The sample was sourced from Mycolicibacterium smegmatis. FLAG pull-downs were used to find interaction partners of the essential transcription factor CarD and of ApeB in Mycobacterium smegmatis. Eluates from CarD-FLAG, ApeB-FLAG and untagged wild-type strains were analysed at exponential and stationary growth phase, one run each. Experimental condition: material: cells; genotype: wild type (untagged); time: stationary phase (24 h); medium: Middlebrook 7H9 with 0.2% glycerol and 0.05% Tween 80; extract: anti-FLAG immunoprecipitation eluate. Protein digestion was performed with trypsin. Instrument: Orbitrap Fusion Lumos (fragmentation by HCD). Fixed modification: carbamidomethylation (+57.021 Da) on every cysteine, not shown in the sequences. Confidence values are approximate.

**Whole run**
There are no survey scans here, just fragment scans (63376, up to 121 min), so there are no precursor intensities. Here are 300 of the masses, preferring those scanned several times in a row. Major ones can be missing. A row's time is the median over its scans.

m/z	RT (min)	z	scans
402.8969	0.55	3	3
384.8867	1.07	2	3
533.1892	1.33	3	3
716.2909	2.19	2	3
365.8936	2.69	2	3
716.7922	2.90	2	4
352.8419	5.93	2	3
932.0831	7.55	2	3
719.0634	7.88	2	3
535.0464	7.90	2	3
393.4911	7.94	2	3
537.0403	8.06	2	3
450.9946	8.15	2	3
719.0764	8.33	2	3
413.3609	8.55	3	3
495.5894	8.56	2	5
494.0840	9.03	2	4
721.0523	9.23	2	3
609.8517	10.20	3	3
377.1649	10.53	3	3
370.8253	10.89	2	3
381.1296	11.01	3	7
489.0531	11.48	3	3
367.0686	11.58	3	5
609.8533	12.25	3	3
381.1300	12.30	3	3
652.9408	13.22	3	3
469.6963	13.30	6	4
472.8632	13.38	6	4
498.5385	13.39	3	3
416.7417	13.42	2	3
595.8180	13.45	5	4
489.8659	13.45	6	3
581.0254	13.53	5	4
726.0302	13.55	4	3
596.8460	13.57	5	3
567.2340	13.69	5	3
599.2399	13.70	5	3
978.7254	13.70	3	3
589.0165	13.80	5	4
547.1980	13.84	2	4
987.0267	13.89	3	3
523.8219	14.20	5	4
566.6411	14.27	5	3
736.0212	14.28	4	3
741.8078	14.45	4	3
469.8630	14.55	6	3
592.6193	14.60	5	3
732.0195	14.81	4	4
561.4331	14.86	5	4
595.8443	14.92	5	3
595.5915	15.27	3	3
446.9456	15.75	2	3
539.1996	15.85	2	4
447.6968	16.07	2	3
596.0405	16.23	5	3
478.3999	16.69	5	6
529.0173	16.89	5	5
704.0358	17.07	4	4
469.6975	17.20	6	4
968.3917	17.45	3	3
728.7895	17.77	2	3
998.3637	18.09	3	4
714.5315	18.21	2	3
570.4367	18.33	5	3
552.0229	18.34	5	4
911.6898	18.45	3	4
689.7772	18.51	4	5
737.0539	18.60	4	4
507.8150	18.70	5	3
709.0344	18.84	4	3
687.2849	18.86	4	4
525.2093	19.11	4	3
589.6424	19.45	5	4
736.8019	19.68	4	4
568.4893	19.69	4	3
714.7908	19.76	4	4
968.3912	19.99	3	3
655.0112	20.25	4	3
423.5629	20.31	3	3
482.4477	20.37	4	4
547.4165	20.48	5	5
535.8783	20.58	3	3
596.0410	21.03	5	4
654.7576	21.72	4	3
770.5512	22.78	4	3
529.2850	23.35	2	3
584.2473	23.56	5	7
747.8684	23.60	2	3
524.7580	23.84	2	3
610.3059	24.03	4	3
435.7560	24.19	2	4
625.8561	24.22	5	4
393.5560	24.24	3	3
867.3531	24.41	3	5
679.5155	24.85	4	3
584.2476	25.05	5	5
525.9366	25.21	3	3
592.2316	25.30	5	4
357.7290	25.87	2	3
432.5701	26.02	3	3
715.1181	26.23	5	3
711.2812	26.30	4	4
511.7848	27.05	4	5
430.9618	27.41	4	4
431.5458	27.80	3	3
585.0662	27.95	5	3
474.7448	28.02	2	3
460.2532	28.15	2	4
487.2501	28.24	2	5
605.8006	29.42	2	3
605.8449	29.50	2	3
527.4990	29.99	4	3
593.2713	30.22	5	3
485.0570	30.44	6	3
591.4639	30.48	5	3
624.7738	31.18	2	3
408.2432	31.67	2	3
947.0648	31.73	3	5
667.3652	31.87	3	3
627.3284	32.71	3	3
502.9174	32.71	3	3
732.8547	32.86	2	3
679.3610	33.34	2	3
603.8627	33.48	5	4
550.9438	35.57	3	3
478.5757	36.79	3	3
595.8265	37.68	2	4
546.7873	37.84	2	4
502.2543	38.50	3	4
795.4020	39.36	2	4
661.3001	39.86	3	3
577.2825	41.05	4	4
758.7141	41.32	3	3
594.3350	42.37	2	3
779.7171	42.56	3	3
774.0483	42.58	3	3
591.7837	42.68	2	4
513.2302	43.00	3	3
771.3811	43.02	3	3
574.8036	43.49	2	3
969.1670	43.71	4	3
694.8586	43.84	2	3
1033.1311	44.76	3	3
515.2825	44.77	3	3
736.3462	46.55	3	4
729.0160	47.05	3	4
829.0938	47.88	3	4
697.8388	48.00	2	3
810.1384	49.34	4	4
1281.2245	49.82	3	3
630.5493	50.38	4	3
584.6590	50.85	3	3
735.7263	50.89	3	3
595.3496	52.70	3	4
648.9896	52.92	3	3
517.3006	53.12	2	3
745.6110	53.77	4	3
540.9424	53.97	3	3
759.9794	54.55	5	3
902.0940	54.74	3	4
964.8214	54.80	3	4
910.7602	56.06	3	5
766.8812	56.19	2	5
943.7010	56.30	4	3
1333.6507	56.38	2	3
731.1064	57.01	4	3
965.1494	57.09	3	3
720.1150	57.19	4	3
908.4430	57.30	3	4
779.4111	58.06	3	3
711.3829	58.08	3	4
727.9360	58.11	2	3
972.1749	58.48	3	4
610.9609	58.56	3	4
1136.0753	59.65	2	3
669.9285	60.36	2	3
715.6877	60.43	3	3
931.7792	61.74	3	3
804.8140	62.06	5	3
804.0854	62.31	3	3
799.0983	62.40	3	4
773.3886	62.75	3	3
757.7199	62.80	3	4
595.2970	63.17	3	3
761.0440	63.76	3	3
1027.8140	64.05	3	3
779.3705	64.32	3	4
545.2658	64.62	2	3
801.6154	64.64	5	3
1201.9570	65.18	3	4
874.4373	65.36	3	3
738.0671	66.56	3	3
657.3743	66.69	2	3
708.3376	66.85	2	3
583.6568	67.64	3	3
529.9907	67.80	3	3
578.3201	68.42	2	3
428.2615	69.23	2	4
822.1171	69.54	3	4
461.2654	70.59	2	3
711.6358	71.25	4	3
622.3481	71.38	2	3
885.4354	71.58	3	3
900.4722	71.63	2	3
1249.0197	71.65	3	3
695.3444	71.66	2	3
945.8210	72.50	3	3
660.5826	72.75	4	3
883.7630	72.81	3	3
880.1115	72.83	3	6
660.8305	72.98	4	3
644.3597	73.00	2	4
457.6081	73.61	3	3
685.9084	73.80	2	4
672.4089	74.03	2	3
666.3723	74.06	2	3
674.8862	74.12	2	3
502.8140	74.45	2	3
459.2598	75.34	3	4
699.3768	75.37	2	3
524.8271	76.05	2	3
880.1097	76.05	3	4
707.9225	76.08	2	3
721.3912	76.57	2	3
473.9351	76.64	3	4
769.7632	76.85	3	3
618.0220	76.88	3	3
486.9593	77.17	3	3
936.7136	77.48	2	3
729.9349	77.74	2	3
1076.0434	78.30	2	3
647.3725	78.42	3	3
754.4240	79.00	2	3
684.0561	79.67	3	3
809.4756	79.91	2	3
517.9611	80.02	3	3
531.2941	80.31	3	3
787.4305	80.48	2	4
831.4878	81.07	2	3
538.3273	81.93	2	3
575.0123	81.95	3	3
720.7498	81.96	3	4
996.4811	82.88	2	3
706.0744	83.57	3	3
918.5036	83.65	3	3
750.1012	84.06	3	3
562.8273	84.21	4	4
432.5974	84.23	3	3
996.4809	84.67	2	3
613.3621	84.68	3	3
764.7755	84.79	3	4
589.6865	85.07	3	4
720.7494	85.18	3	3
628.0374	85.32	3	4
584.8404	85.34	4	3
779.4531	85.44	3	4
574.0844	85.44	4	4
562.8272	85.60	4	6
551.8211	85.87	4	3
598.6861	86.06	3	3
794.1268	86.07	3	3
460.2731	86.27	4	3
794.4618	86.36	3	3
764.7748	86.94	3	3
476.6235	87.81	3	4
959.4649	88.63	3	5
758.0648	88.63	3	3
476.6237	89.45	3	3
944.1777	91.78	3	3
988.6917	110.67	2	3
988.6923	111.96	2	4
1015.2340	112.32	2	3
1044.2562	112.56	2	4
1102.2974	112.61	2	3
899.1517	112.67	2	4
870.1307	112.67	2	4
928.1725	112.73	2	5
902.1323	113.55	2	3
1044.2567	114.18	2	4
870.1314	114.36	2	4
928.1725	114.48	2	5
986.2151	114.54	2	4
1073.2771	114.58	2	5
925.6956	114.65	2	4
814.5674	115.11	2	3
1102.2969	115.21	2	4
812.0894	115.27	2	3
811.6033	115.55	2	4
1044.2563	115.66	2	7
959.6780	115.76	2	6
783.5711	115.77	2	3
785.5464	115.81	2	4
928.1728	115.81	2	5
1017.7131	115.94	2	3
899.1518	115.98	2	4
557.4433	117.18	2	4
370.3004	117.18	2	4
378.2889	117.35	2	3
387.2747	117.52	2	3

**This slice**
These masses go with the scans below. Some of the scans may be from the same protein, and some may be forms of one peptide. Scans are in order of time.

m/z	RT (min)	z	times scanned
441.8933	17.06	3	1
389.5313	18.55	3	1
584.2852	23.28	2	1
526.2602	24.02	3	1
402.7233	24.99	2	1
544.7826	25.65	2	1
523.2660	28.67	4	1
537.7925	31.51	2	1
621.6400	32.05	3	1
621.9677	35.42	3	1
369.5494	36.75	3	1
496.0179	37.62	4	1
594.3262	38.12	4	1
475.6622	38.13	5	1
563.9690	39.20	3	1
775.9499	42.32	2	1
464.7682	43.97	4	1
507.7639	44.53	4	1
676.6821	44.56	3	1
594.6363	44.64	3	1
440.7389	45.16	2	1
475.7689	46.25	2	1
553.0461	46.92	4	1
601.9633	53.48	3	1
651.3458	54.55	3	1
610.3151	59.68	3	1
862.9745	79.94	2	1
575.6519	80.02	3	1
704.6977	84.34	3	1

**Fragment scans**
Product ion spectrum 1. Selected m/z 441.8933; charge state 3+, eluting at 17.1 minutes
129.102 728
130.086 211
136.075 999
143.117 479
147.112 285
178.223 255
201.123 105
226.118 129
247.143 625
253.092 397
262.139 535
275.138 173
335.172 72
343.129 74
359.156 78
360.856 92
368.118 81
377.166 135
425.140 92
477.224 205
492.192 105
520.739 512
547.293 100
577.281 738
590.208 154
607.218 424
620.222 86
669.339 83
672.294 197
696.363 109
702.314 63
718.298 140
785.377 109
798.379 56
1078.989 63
Peak annotations: y4 (547.29) | y8++ (477.22) | y9++ +S (520.74) | y10++ +L (577.28) | y6-NH3 (702.31) | a2 (143.12) | imm. Y (136.08)
Candidate: AVLSAYGDESRR, highly likely

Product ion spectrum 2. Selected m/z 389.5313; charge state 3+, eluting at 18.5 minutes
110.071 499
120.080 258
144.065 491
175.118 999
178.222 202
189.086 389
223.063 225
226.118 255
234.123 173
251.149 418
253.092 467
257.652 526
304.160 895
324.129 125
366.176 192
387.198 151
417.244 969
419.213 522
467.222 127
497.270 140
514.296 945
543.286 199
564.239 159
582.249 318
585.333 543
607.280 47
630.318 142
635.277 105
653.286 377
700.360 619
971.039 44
Peak annotations: y1 +R (175.12) | y2 +E (304.16) | y3 +I (417.24) | y4 +P (514.30) | y4++ (257.65) | y5 +A (585.33) | y6 +D (700.36) | y7++ +H (419.21) | b4 (467.22) | b5 +D (582.25) | b6 +A (653.29) | y4-NH3 (497.27) | b5-H2O (564.24) | b6-H2O (635.28) | a2 (189.09) | int. LH (251.15) | int. HD (253.09) | int. HDA (324.13) | int. LHD (366.18) | imm. H (110.07)
Candidate: DTLHDAPIER, almost certain

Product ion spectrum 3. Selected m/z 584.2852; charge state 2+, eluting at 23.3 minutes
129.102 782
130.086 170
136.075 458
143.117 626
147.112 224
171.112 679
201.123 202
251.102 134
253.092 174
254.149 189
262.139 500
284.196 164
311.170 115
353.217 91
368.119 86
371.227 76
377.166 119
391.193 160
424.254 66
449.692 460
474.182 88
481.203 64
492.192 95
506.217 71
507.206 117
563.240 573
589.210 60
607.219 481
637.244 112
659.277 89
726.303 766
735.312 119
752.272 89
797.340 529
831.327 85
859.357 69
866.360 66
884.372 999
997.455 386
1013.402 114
Peak annotations: y3 +ESR (391.19) | y4 +D (506.22) | y5 +G (563.24) | y6 +Y (726.30) | y7 +A (797.34) | y8 +S (884.37) | y9 +L (997.46) | b2 +AV (171.11) | b3 +L (284.20) | b4 +S (371.23) | y8-H2O (866.36) | b4-H2O (353.22) | b5-H2O (424.25) | a2 (143.12) | int. LS (201.12) | imm. Y (136.08)
Candidate: AVLSAYGDESR, almost certain

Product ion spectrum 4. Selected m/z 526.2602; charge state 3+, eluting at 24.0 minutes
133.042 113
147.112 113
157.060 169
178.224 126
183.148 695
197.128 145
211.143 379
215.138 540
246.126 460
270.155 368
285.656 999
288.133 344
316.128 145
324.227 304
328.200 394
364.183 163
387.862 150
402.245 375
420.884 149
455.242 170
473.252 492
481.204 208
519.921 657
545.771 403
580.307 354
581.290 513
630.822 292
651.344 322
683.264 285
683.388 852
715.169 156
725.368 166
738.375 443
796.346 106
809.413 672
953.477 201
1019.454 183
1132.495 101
Peak annotations: y4 (402.25) | y5++ +H (270.16) | y7 +AD (725.37) | y9 +DL (953.48) | y10++ +H (545.77) | y11++ +A (581.29) | y11+++ (387.86) | y12++ +V (630.82) | y12+++ (420.88) | b2 +EW (316.13) | y3-NH3 (328.20) | b9-H2O (1019.45) | a2 (288.13) | prec-H2O+++ (519.92)
Candidate: EWVAHDLADHGAVR selected as M+1, almost certain

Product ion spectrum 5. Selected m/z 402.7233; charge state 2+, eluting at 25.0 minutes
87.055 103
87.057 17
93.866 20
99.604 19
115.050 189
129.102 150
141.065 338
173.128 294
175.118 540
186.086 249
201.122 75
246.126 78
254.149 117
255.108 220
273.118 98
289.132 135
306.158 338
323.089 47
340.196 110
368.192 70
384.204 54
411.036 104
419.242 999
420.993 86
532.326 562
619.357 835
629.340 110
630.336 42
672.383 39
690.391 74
Peak annotations: y1 +R (175.12) | y2 +M (306.16) | y3 +L (419.24) | y4 +I (532.33) | y5 +S (619.36) | y6 +A (690.39) | b2 +GG (115.05) | b3 +A (186.09) | b4 +S (273.12) | y2-NH3 (289.13) | y6-H2O (672.38) | b4-H2O (255.11) | b5-H2O (368.19) | a2 (87.06) | int. SI-CO (173.13) | int. SI (201.12)
Candidate: GGASILMR, almost certain

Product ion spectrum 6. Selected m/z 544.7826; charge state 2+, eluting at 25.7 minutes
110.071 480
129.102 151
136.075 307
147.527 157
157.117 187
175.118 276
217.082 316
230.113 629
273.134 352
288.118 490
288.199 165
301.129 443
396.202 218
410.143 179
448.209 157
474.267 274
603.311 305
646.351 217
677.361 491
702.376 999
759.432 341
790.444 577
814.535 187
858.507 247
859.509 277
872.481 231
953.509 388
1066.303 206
Peak annotations: y1 +R (175.12) | y4 +AVE (474.27) | y5 +E (603.31) | y6 +V (702.38) | y8 +AV (872.48) | b2 +TD (217.08) | b3 +A (288.12)
Candidate: TDAVVEAVER, almost certain

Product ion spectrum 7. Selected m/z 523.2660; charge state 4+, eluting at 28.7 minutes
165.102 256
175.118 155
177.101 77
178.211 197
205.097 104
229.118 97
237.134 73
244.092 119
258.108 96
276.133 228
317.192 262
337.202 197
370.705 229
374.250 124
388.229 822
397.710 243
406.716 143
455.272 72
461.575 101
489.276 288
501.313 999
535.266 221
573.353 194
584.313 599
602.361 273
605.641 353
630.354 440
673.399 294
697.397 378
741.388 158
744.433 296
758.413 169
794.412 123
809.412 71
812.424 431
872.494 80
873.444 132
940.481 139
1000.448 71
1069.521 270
Peak annotations: y1 +R (175.12) | y3 +KA (374.25) | y4 +D (489.28) | y5 +L (602.36) | y6 +A (673.40) | y6++ (337.20) | y7 +A (744.43) | y9 +GA (872.49) | y14+++ (461.58) | y15++ +V (741.39) | y18+++ +GFE (605.64) | b2 +FQ (276.13) | b9-NH3 (1000.45)
Candidate: FQGFEVHTASNGAAALDKAR, almost certain
Another precursor seems to contribute: QRVAELDQELAAAR/3 at m/z 523.95, with y3 (317.19) | y4 (388.23) | b4 (455.27) | y5 (501.31) | b5 (584.31) | y6 (630.35) | b6 (697.40) | y7 (758.41) | b7 (812.42) | y8 (873.44) | b8 (940.48) | b9 (1069.52)

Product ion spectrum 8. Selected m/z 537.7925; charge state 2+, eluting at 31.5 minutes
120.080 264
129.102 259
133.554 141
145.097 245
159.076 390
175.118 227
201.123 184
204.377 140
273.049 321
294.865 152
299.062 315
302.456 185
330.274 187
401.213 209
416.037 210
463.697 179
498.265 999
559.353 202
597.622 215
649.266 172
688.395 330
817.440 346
Peak annotations: y1 +R (175.12) | y5 (559.35) | y6 +E (688.40) | y7 +E (817.44) | b2 +SA (159.08)
Candidate: SAVEELVATR, highly likely

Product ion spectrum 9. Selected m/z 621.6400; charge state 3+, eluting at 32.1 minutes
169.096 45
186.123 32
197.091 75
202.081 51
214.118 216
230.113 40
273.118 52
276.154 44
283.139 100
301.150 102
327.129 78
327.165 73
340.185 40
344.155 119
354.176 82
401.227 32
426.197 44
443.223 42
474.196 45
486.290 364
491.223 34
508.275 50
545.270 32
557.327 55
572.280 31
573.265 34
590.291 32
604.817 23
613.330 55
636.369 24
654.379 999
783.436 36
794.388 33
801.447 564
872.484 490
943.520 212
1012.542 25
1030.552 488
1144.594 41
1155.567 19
Peak annotations: y12 (1155.57) | y16++ (794.39)
Candidate: FQGFEVHTASNGAAALDK, about even

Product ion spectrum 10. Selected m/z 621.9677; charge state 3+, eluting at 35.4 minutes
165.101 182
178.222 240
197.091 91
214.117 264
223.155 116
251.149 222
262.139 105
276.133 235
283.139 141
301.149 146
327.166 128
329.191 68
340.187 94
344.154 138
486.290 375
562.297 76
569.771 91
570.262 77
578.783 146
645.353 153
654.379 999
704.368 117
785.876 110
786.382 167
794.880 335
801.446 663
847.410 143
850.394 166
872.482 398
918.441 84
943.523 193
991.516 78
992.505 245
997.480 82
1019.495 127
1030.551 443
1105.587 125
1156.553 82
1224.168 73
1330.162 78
Peak annotations: y2 +DK (262.14) | y7 (645.35) | y9 +SN[Deamidated] (847.41) | y10 +A (918.44) | y11 +T (1019.50) | y12 +H (1156.55) | y12++ (578.78) | y16++ (794.88) | b2 +FQ (276.13) | y12-H2O++ (569.77) | y12-NH3++ (570.26) | y16-H2O++ (785.88) | int. AAA (214.12) | y16-H2O++ iso1 (786.38)
Candidate: FQGFEVHTASN[Deamidated]GAAALDK, highly likely

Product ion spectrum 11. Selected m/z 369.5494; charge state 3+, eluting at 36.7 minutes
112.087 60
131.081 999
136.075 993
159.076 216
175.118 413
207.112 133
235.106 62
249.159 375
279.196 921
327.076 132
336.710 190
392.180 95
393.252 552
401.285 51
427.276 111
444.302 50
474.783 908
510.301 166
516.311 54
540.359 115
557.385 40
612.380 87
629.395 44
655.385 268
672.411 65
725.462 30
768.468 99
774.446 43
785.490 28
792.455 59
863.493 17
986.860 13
Peak annotations: y1 +R (175.12) | y3 +LR (444.30) | y4 +L (557.39) | y4++ (279.20) | y5 +D (672.41) | y5++ (336.71) | y6 +L (785.49) | y6++ (393.25) | y7++ +Y (474.78) | y8++ +A (510.30) | b2 +SA (159.08) | y3-NH3 (427.28) | y4-NH3 (540.36) | y5-NH3 (655.39) | y6-NH3 (768.47) | a2 (131.08) | int. AY-CO (207.11) | int. AY (235.11) | int. YLD (392.18) | imm. R-NH3 (112.09) | imm. Y (136.08)
Candidate: SAYLDLLRR, almost certain

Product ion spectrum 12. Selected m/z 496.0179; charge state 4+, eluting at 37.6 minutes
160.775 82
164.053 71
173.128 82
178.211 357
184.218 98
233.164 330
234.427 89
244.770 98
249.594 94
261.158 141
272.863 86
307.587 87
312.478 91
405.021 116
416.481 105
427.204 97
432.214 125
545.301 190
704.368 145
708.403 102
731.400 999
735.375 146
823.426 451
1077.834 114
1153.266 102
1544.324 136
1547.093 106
Peak annotations: y5 (708.40) | y6 +D (823.43) | b7 (735.38)
Candidate: LAQHGLDPNLVDEIRYK, about even

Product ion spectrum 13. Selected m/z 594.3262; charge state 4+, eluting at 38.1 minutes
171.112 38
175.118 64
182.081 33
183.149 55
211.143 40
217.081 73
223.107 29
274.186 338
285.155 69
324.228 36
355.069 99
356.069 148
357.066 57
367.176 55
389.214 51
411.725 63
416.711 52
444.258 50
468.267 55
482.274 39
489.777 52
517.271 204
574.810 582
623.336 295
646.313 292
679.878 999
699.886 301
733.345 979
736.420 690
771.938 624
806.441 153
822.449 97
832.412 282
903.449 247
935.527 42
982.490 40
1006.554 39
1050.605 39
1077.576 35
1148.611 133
Peak annotations: y1 +R (175.12) | y2 +V (274.19) | y3 +D (389.21) | y4 +Q (517.27) | y5 +E (646.31) | y6 +S (733.35) | y6++ (367.18) | y7 +V (832.41) | y7++ (416.71) | y8 +A (903.45) | b10 (1077.58) | b11 +A (1148.61) | b11++ (574.81) | b12++ +P (623.34) | b13++ +I (679.88) | b14++ +L (736.42) | b15++ +A (771.94) | y17-H2O++ (935.53) | int. AV (171.11) | int. PI-CO (183.15) | int. PI (211.14) | int. SE (217.08) | int. PIL (324.23)
Candidate: ADKGDRLHLAAPILAVSEQDVR, almost certain

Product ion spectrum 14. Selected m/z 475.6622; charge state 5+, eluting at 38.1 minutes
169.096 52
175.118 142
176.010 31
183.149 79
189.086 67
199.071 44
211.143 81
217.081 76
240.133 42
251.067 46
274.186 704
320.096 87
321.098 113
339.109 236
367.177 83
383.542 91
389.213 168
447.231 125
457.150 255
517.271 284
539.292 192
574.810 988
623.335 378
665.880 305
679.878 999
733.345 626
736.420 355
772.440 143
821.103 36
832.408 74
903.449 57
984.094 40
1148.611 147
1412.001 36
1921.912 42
The same neutral mass as scan 13, in a different charge state and at about the same time. Recurring here: that scan's y1, y2, y3, y4, y6, y6++, y7 and y8.
Peak annotations: y1 +R (175.12) | y2 +V (274.19) | y3 +D (389.21) | y4 +Q (517.27) | y6 +SE (733.35) | y6++ (367.18) | y7 +V (832.41) | y8 +A (903.45) | b8++ (447.23) | b10++ +LA (539.29) | b11 +A (1148.61) | b11++ (574.81) | b11+++ (383.54) | b12++ +P (623.34) | b13++ +I (679.88) | b14++ +L (736.42) | int. AP (169.10) | int. PI-CO (183.15) | int. SE-CO (189.09) | int. SE-H2O (199.07) | int. PI (211.14) | int. SE (217.08) | int. AAP (240.13)
Candidate: ADKGDRLHLAAPILAVSEQDVR, almost certain

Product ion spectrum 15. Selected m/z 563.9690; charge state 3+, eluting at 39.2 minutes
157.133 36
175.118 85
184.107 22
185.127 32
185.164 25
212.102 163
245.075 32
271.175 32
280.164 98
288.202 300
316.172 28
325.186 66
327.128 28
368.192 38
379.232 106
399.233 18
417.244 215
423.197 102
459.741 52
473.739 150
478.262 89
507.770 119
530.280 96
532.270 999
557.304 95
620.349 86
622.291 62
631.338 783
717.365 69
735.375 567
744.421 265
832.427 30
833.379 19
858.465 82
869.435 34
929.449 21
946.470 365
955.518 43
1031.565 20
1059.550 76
Peak annotations: y1 +R (175.12) | y2 +I (288.20) | y3 +E (417.24) | y4 +D (532.27) | y5 +V (631.34) | y5++ (316.17) | y6 +L (744.42) | y7 +N (858.47) | y8 +P (955.52) | y8++ (478.26) | b2 +LA (185.13) | b6 (620.35) | b7 +D (735.38) | b7++ (368.19) | b8 +P (832.43) | b9 +N (946.47) | b9++ (473.74) | b10 +L (1059.55) | b10++ (530.28) | y2-NH3 (271.18) | y3-H2O (399.23) | b7-H2O (717.37) | b9-NH3 (929.45) | a2 (157.13) | a10 (1031.57) | int. PN-CO (184.11) | int. PN (212.10) | int. DE (245.08) | int. PNL (325.19) | int. DPN (327.13) | int. HGLD (423.20)
Candidate: LAQHGLDPNLVDEIR, almost certain

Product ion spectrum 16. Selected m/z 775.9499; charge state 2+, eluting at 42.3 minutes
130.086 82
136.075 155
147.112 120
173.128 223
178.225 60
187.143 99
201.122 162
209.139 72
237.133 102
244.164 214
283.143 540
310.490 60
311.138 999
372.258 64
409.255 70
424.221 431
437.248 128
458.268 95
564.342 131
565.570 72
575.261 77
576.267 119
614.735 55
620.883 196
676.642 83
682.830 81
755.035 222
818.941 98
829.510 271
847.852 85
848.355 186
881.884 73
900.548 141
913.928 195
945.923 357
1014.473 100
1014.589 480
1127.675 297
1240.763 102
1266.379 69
Peak annotations: y1 +K (147.11) | y2 +P (244.16) | y3 +K (372.26) | y8 (829.51) | y9 +A (900.55) | y10 +N (1014.59) | y11 +I (1127.68) | y11++ (564.34) | y12 +I (1240.76) | y12++ (620.88) | b2 +YF (311.14) | b3 +I (424.22) | y1-NH3 (130.09) | a2 (283.14) | int. TV-CO (173.13) | int. TV (201.12) | imm. Y (136.08)
Candidate: YFIINAGTVLSKPK, almost certain

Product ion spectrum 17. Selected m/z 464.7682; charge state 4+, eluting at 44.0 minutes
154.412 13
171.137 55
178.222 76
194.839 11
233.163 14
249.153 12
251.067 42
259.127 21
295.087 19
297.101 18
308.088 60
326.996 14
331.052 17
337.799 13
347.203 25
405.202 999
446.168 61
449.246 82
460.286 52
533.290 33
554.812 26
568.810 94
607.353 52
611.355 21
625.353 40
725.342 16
Peak annotations: y3 +TAR (347.20) | y4 +L (460.29) | y5 +F (607.35) | b8++ (449.25) | b10++ +AP (533.29) | b11++ +A (568.81) | b12++ +L (625.35)
Candidate: RLRADGIDAPALFLTAR, highly likely

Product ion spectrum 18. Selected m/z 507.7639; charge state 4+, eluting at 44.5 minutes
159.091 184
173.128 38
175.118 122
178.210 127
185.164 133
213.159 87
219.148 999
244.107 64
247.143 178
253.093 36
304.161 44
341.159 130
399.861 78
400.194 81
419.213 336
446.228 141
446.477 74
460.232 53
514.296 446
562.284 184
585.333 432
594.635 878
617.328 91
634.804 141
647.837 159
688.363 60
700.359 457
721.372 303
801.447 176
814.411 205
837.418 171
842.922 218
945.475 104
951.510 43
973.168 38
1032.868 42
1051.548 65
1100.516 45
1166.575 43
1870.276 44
Compared with scan 2, the neutral mass is about 861.45 Da heavier. Recurring here: scan 2's y1, y2, y4, y5, y6 and y7++.
Peak annotations: y1 +R (175.12) | y2 +E (304.16) | y4 +PI (514.30) | y5 +A (585.33) | y6 +D (700.36) | y7 +H (837.42) | y7++ (419.21) | y9 +TL (1051.55) | y10 +D (1166.58) | y11++ +K (647.84) | y12++ +F (721.37) | y13++ +W (814.41) | y14++ +G (842.92) | y14+++ (562.28) | y15+++ +P (594.64) | y15++++ (446.23) | b2 +FV (247.14) | a2 (219.15) | int. GW (244.11) | int. HD (253.09) | int. PGW (341.16) | imm. W (159.09) | y15++++ iso1 (446.48)
Candidate: FVPGWFKDTLHDAPIER, almost certain

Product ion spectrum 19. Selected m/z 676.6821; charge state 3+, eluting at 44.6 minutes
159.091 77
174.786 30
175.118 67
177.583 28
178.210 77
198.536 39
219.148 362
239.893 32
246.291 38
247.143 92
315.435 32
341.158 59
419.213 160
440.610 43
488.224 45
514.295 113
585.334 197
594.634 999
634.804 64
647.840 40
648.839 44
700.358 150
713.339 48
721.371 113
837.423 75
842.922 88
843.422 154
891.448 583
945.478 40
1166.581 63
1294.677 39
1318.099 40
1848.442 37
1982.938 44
Same neutral mass as scan 18, in a different charge state and at about the same time. Shared peaks include that scan's y6, y7, y7++, y10, y11++, y12++, y14++ and y15+++.
Peak annotations: y1 +R (175.12) | y4 +PIE (514.30) | y5 +A (585.33) | y6 +D (700.36) | y7 +H (837.42) | y7++ (419.21) | y10 +DTL (1166.58) | y11 +K (1294.68) | y11++ (647.84) | y12++ +F (721.37) | y14++ +GW (842.92) | y15++ +P (891.45) | y15+++ (594.63) | b2 +FV (247.14) | a2 (219.15) | int. PGW (341.16) | int. PGWF (488.22) | imm. W (159.09) | y14++ iso1 (843.42)
Candidate: FVPGWFKDTLHDAPIER, almost certain

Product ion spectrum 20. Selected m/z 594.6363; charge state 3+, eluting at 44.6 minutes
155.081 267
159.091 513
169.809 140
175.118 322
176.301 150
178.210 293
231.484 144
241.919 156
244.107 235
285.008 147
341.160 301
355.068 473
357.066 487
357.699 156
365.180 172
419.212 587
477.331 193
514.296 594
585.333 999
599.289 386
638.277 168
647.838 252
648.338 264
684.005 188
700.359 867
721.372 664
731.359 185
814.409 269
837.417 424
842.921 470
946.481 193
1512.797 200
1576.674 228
Relative to scan 19, the neutral mass is about 246.14 Da lighter. The peaks in common include scan 19's y4, y5, y6, y7, y7++, y11++, y12++ and y14++.
Peak annotations: y1 +R (175.12) | y4 +PIE (514.30) | y5 +A (585.33) | y6 +D (700.36) | y7 +H (837.42) | y7++ (419.21) | y11++ (647.84) | y12++ +F (721.37) | y13++ +W (814.41) | y14++ +G (842.92) | b2 +PG (155.08) | b3 +W (341.16) | b10++ (599.29) | int. GW (244.11) | imm. W (159.09) | y11++ iso1 (648.34)
Candidate: PGWFKDTLHDAPIER, almost certain

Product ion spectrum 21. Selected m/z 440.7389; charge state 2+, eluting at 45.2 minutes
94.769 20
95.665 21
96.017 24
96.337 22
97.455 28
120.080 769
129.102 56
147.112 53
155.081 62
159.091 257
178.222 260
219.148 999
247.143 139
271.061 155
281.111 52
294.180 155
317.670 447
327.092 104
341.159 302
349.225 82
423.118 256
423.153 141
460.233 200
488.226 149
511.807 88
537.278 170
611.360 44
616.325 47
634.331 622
Compared with scan 19, the neutral mass is about 1147.56 Da lighter. The peaks in common include scan 19's b2. Shifted by that mass, divided by the ion's charge: scan 19's y11 to 147.11 (y1 here), y15++ to 317.67 (y5++ here).
Peak annotations: y1 +K (147.11) | y2 +F (294.18) | y4 +GW (537.28) | y5 +P (634.33) | y5++ (317.67) | b2 +FV (247.14) | y1-H2O (129.10) | a2 (219.15) | int. PG (155.08) | int. PGW (341.16) | int. PGWF (488.23) | imm. F (120.08) | imm. W (159.09)
Candidate: FVPGWFK, highly likely

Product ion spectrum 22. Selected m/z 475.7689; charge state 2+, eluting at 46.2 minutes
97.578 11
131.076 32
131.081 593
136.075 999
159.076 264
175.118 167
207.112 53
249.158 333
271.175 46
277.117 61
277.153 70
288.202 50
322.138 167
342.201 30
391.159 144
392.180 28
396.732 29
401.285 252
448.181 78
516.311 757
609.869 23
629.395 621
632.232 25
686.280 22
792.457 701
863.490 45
Relative to scan 11, the neutral mass is about 156.10 Da lighter. Shared peaks include scan 11's b2 and y1. Shifted by that mass, divided by the ion's charge: scan 11's y3 to 288.20 (y2 here), y4 to 401.29 (y3 here), y5 to 516.31 (y4 here), y6 to 629.40 (y5 here), y7++ to 396.73 (y6++ here).
Peak annotations: y1 +R (175.12) | y2 +L (288.20) | y3 +L (401.29) | y4 +D (516.31) | y5 +L (629.40) | y6 +Y (792.46) | y6++ (396.73) | y7 +A (863.49) | b2 +SA (159.08) | b3 +Y (322.14) | y2-NH3 (271.18) | a2 (131.08) | int. YL-CO (249.16) | int. YL (277.15) | int. LDL (342.20) | int. YLD (392.18) | imm. Y (136.08)
Candidate: SAYLDLLR, almost certain

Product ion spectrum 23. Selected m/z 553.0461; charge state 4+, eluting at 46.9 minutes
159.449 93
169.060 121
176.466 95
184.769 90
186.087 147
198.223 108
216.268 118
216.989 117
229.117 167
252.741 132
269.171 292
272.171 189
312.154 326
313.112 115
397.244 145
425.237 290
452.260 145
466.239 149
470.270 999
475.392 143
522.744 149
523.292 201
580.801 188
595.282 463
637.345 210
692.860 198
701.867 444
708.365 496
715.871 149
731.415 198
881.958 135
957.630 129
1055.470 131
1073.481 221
Peak annotations: y5 (731.42) | y9++ (523.29) | y10++ +D (580.80) | y11++ +I (637.35) | y11+++ (425.24) | y12++ +E (701.87) | b5 (466.24) | b6 +E (595.28) | b7 +I (708.37) | y12-H2O++ (692.86)
Candidate: HGISAEIVEIDGTGVLWRKE, highly likely

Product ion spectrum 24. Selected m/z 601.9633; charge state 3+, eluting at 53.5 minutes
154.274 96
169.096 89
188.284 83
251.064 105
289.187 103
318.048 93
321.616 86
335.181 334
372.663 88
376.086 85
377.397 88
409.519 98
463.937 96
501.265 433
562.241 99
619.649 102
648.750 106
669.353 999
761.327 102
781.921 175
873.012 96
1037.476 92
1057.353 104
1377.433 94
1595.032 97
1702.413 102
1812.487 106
Peak annotations: y3 +AAK (289.19) | y5 +PD (501.27) | y7 +PA (669.35) | y7++ (335.18) | b6 (761.33) | int. PA (169.10)
Candidate: VWLCDSFAGVPAPDAAK, highly likely

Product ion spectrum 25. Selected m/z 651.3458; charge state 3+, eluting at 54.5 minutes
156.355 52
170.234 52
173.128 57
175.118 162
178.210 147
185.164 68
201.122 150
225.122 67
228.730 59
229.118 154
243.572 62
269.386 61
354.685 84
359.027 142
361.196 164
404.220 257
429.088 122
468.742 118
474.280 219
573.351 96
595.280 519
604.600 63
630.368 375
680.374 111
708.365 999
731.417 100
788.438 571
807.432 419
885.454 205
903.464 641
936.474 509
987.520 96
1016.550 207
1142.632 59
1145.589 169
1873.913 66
Against scan 23, this peptide measures about 257.14 Da lighter. The peaks in common include scan 23's b6 and b7. Moved by the same mass: scan 23's y5 to 474.28 (y3 here).
Peak annotations: y1 +R (175.12) | y2 +W (361.20) | y3 +L (474.28) | y4 +V (573.35) | y5 +G (630.37) | y6 +T (731.42) | y7 +G (788.44) | y8 +D (903.46) | y9 +I (1016.55) | y10 +E (1145.59) | b6 (595.28) | b7 +I (708.37) | b7++ (354.69) | b8 +V (807.43) | b8++ (404.22) | b9 +E (936.47) | b9++ (468.74) | y8-H2O (885.45) | a7 (680.37) | int. IS-CO (173.13) | int. IS (201.12) | int. VE (229.12)
Candidate: HGISAEIVEIDGTGVLWR, almost certain

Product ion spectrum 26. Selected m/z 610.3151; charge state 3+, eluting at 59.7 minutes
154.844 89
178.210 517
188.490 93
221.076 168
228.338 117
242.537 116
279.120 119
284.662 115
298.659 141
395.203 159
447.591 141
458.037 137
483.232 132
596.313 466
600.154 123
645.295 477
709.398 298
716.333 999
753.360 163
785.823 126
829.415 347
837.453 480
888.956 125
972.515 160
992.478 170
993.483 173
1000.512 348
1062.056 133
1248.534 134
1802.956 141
Peak annotations: y3 +YGR (395.20) | y5 +YS (645.30) | y6 +A (716.33) | y7 +I (829.42) | y8 +Y (992.48) | b4 (483.23) | b5 +L (596.31) | b5++ (298.66) | b6 +L (709.40) | b7 +Q (837.45) | b8 +Y (1000.51) | a8 (972.52) | y8 iso1 (993.48)
Candidate: DRPNLLQYIAYSYGR, almost certain

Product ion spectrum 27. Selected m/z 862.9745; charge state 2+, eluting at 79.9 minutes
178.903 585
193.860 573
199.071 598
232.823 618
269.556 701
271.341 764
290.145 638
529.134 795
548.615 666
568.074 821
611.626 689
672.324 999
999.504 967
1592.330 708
Peak annotations: y2 +DR (290.15) | y6 (672.32) | y9 +DVL (999.50)
Candidate: ATLIDVIDVLAPVDDR, about even

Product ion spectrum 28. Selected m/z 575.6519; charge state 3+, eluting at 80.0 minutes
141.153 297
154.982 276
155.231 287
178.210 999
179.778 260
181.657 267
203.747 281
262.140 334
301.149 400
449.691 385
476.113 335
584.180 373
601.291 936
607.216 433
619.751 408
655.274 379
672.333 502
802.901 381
Peak annotations: y5 (601.29) | y5++ (301.15) | y6 +A (672.33)
Candidate: ATLIDVIDVLAPVDDR, about even

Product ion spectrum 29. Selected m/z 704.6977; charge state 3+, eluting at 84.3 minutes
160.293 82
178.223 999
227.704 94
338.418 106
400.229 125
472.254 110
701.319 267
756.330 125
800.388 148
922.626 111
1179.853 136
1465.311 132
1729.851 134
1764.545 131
Peak annotations: y4 (400.23) | y7 +GDE (701.32) | y8 +V (800.39)
Candidate: GAESTAEILVDLLVGDEPGAR, about even

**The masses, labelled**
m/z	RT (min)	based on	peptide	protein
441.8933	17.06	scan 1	AVLSAYGDESRR	rmt4
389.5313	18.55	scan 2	DTLHDAPIER	rmt4
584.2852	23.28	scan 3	AVLSAYGDESR	rmt4
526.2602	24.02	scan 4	EWVAHDLADHGAVR selected as M+1	DUF5313 domain-containing protein (A0QPW0)
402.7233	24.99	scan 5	GGASILMR	rmt4
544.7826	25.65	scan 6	TDAVVEAVER	Transcription regulator, TetR family (I7G913)
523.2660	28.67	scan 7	FQGFEVHTASNGAAALDKAR	phoP
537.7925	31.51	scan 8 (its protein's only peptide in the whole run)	SAVEELVATR	Uncharacterized protein (I7FCU2) (rests on one peptide)
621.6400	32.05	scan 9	FQGFEVHTASNGAAALDK (uncertain)	phoP, if the peptide is right
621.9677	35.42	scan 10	FQGFEVHTASN[Deamidated]GAAALDK	phoP
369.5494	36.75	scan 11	SAYLDLLRR	rmt4
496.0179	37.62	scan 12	LAQHGLDPNLVDEIRYK (uncertain)	DUF5313 domain-containing protein (A0QPW0), if the peptide is right
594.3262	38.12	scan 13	ADKGDRLHLAAPILAVSEQDVR	rmt4
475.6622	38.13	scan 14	ADKGDRLHLAAPILAVSEQDVR	rmt4
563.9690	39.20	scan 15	LAQHGLDPNLVDEIR	DUF5313 domain-containing protein (A0QPW0)
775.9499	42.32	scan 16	YFIINAGTVLSKPK	phoP
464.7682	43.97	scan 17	RLRADGIDAPALFLTAR	phoP
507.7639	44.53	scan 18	FVPGWFKDTLHDAPIER	rmt4
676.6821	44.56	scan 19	FVPGWFKDTLHDAPIER	rmt4
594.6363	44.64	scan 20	PGWFKDTLHDAPIER	rmt4
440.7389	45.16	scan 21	FVPGWFK	rmt4
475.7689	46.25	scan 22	SAYLDLLR	rmt4
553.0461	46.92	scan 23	HGISAEIVEIDGTGVLWRKE	rmt4
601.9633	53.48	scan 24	VWLCDSFAGVPAPDAAK	rmt4
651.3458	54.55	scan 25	HGISAEIVEIDGTGVLWR	rmt4
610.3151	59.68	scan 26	DRPNLLQYIAYSYGR	DUF5313 domain-containing protein (A0QPW0)
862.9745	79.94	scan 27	ATLIDVIDVLAPVDDR (uncertain)	Transcription regulator, TetR family (I7G913), if the peptide is right
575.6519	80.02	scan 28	ATLIDVIDVLAPVDDR (uncertain)	Transcription regulator, TetR family (I7G913), if the peptide is right
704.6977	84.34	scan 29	GAESTAEILVDLLVGDEPGAR (uncertain)	Transcription regulator, TetR family (I7G913), if the peptide is right

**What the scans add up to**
- Scans 1, 2, 3, 5, 11, 13, 14, 18, 19, 20, 21, 22, 23, 24 and 25: 13 peptides of Rmt4 (rmt4, Q2YHI1). These scans cover residues 8-16, 103-139, 142-163, 178-194 and 247-266 of its 266 residues.
- Scans 4, 15 and 26: 3 peptides of DUF5313 domain-containing protein (MSMEG_0537, A0QPW0). These scans cover residues 8-22, 30-43 and 97-111 of its 142 residues. Scan 12 may belong here too.
- Scans 7, 10, 16 and 17: 4 peptides of DNA-binding response regulator PhoP (phoP, A0R4L1). These scans cover residues 34-53, 77-93 and 176-189 of its 239 residues. Scan 9 may belong here too.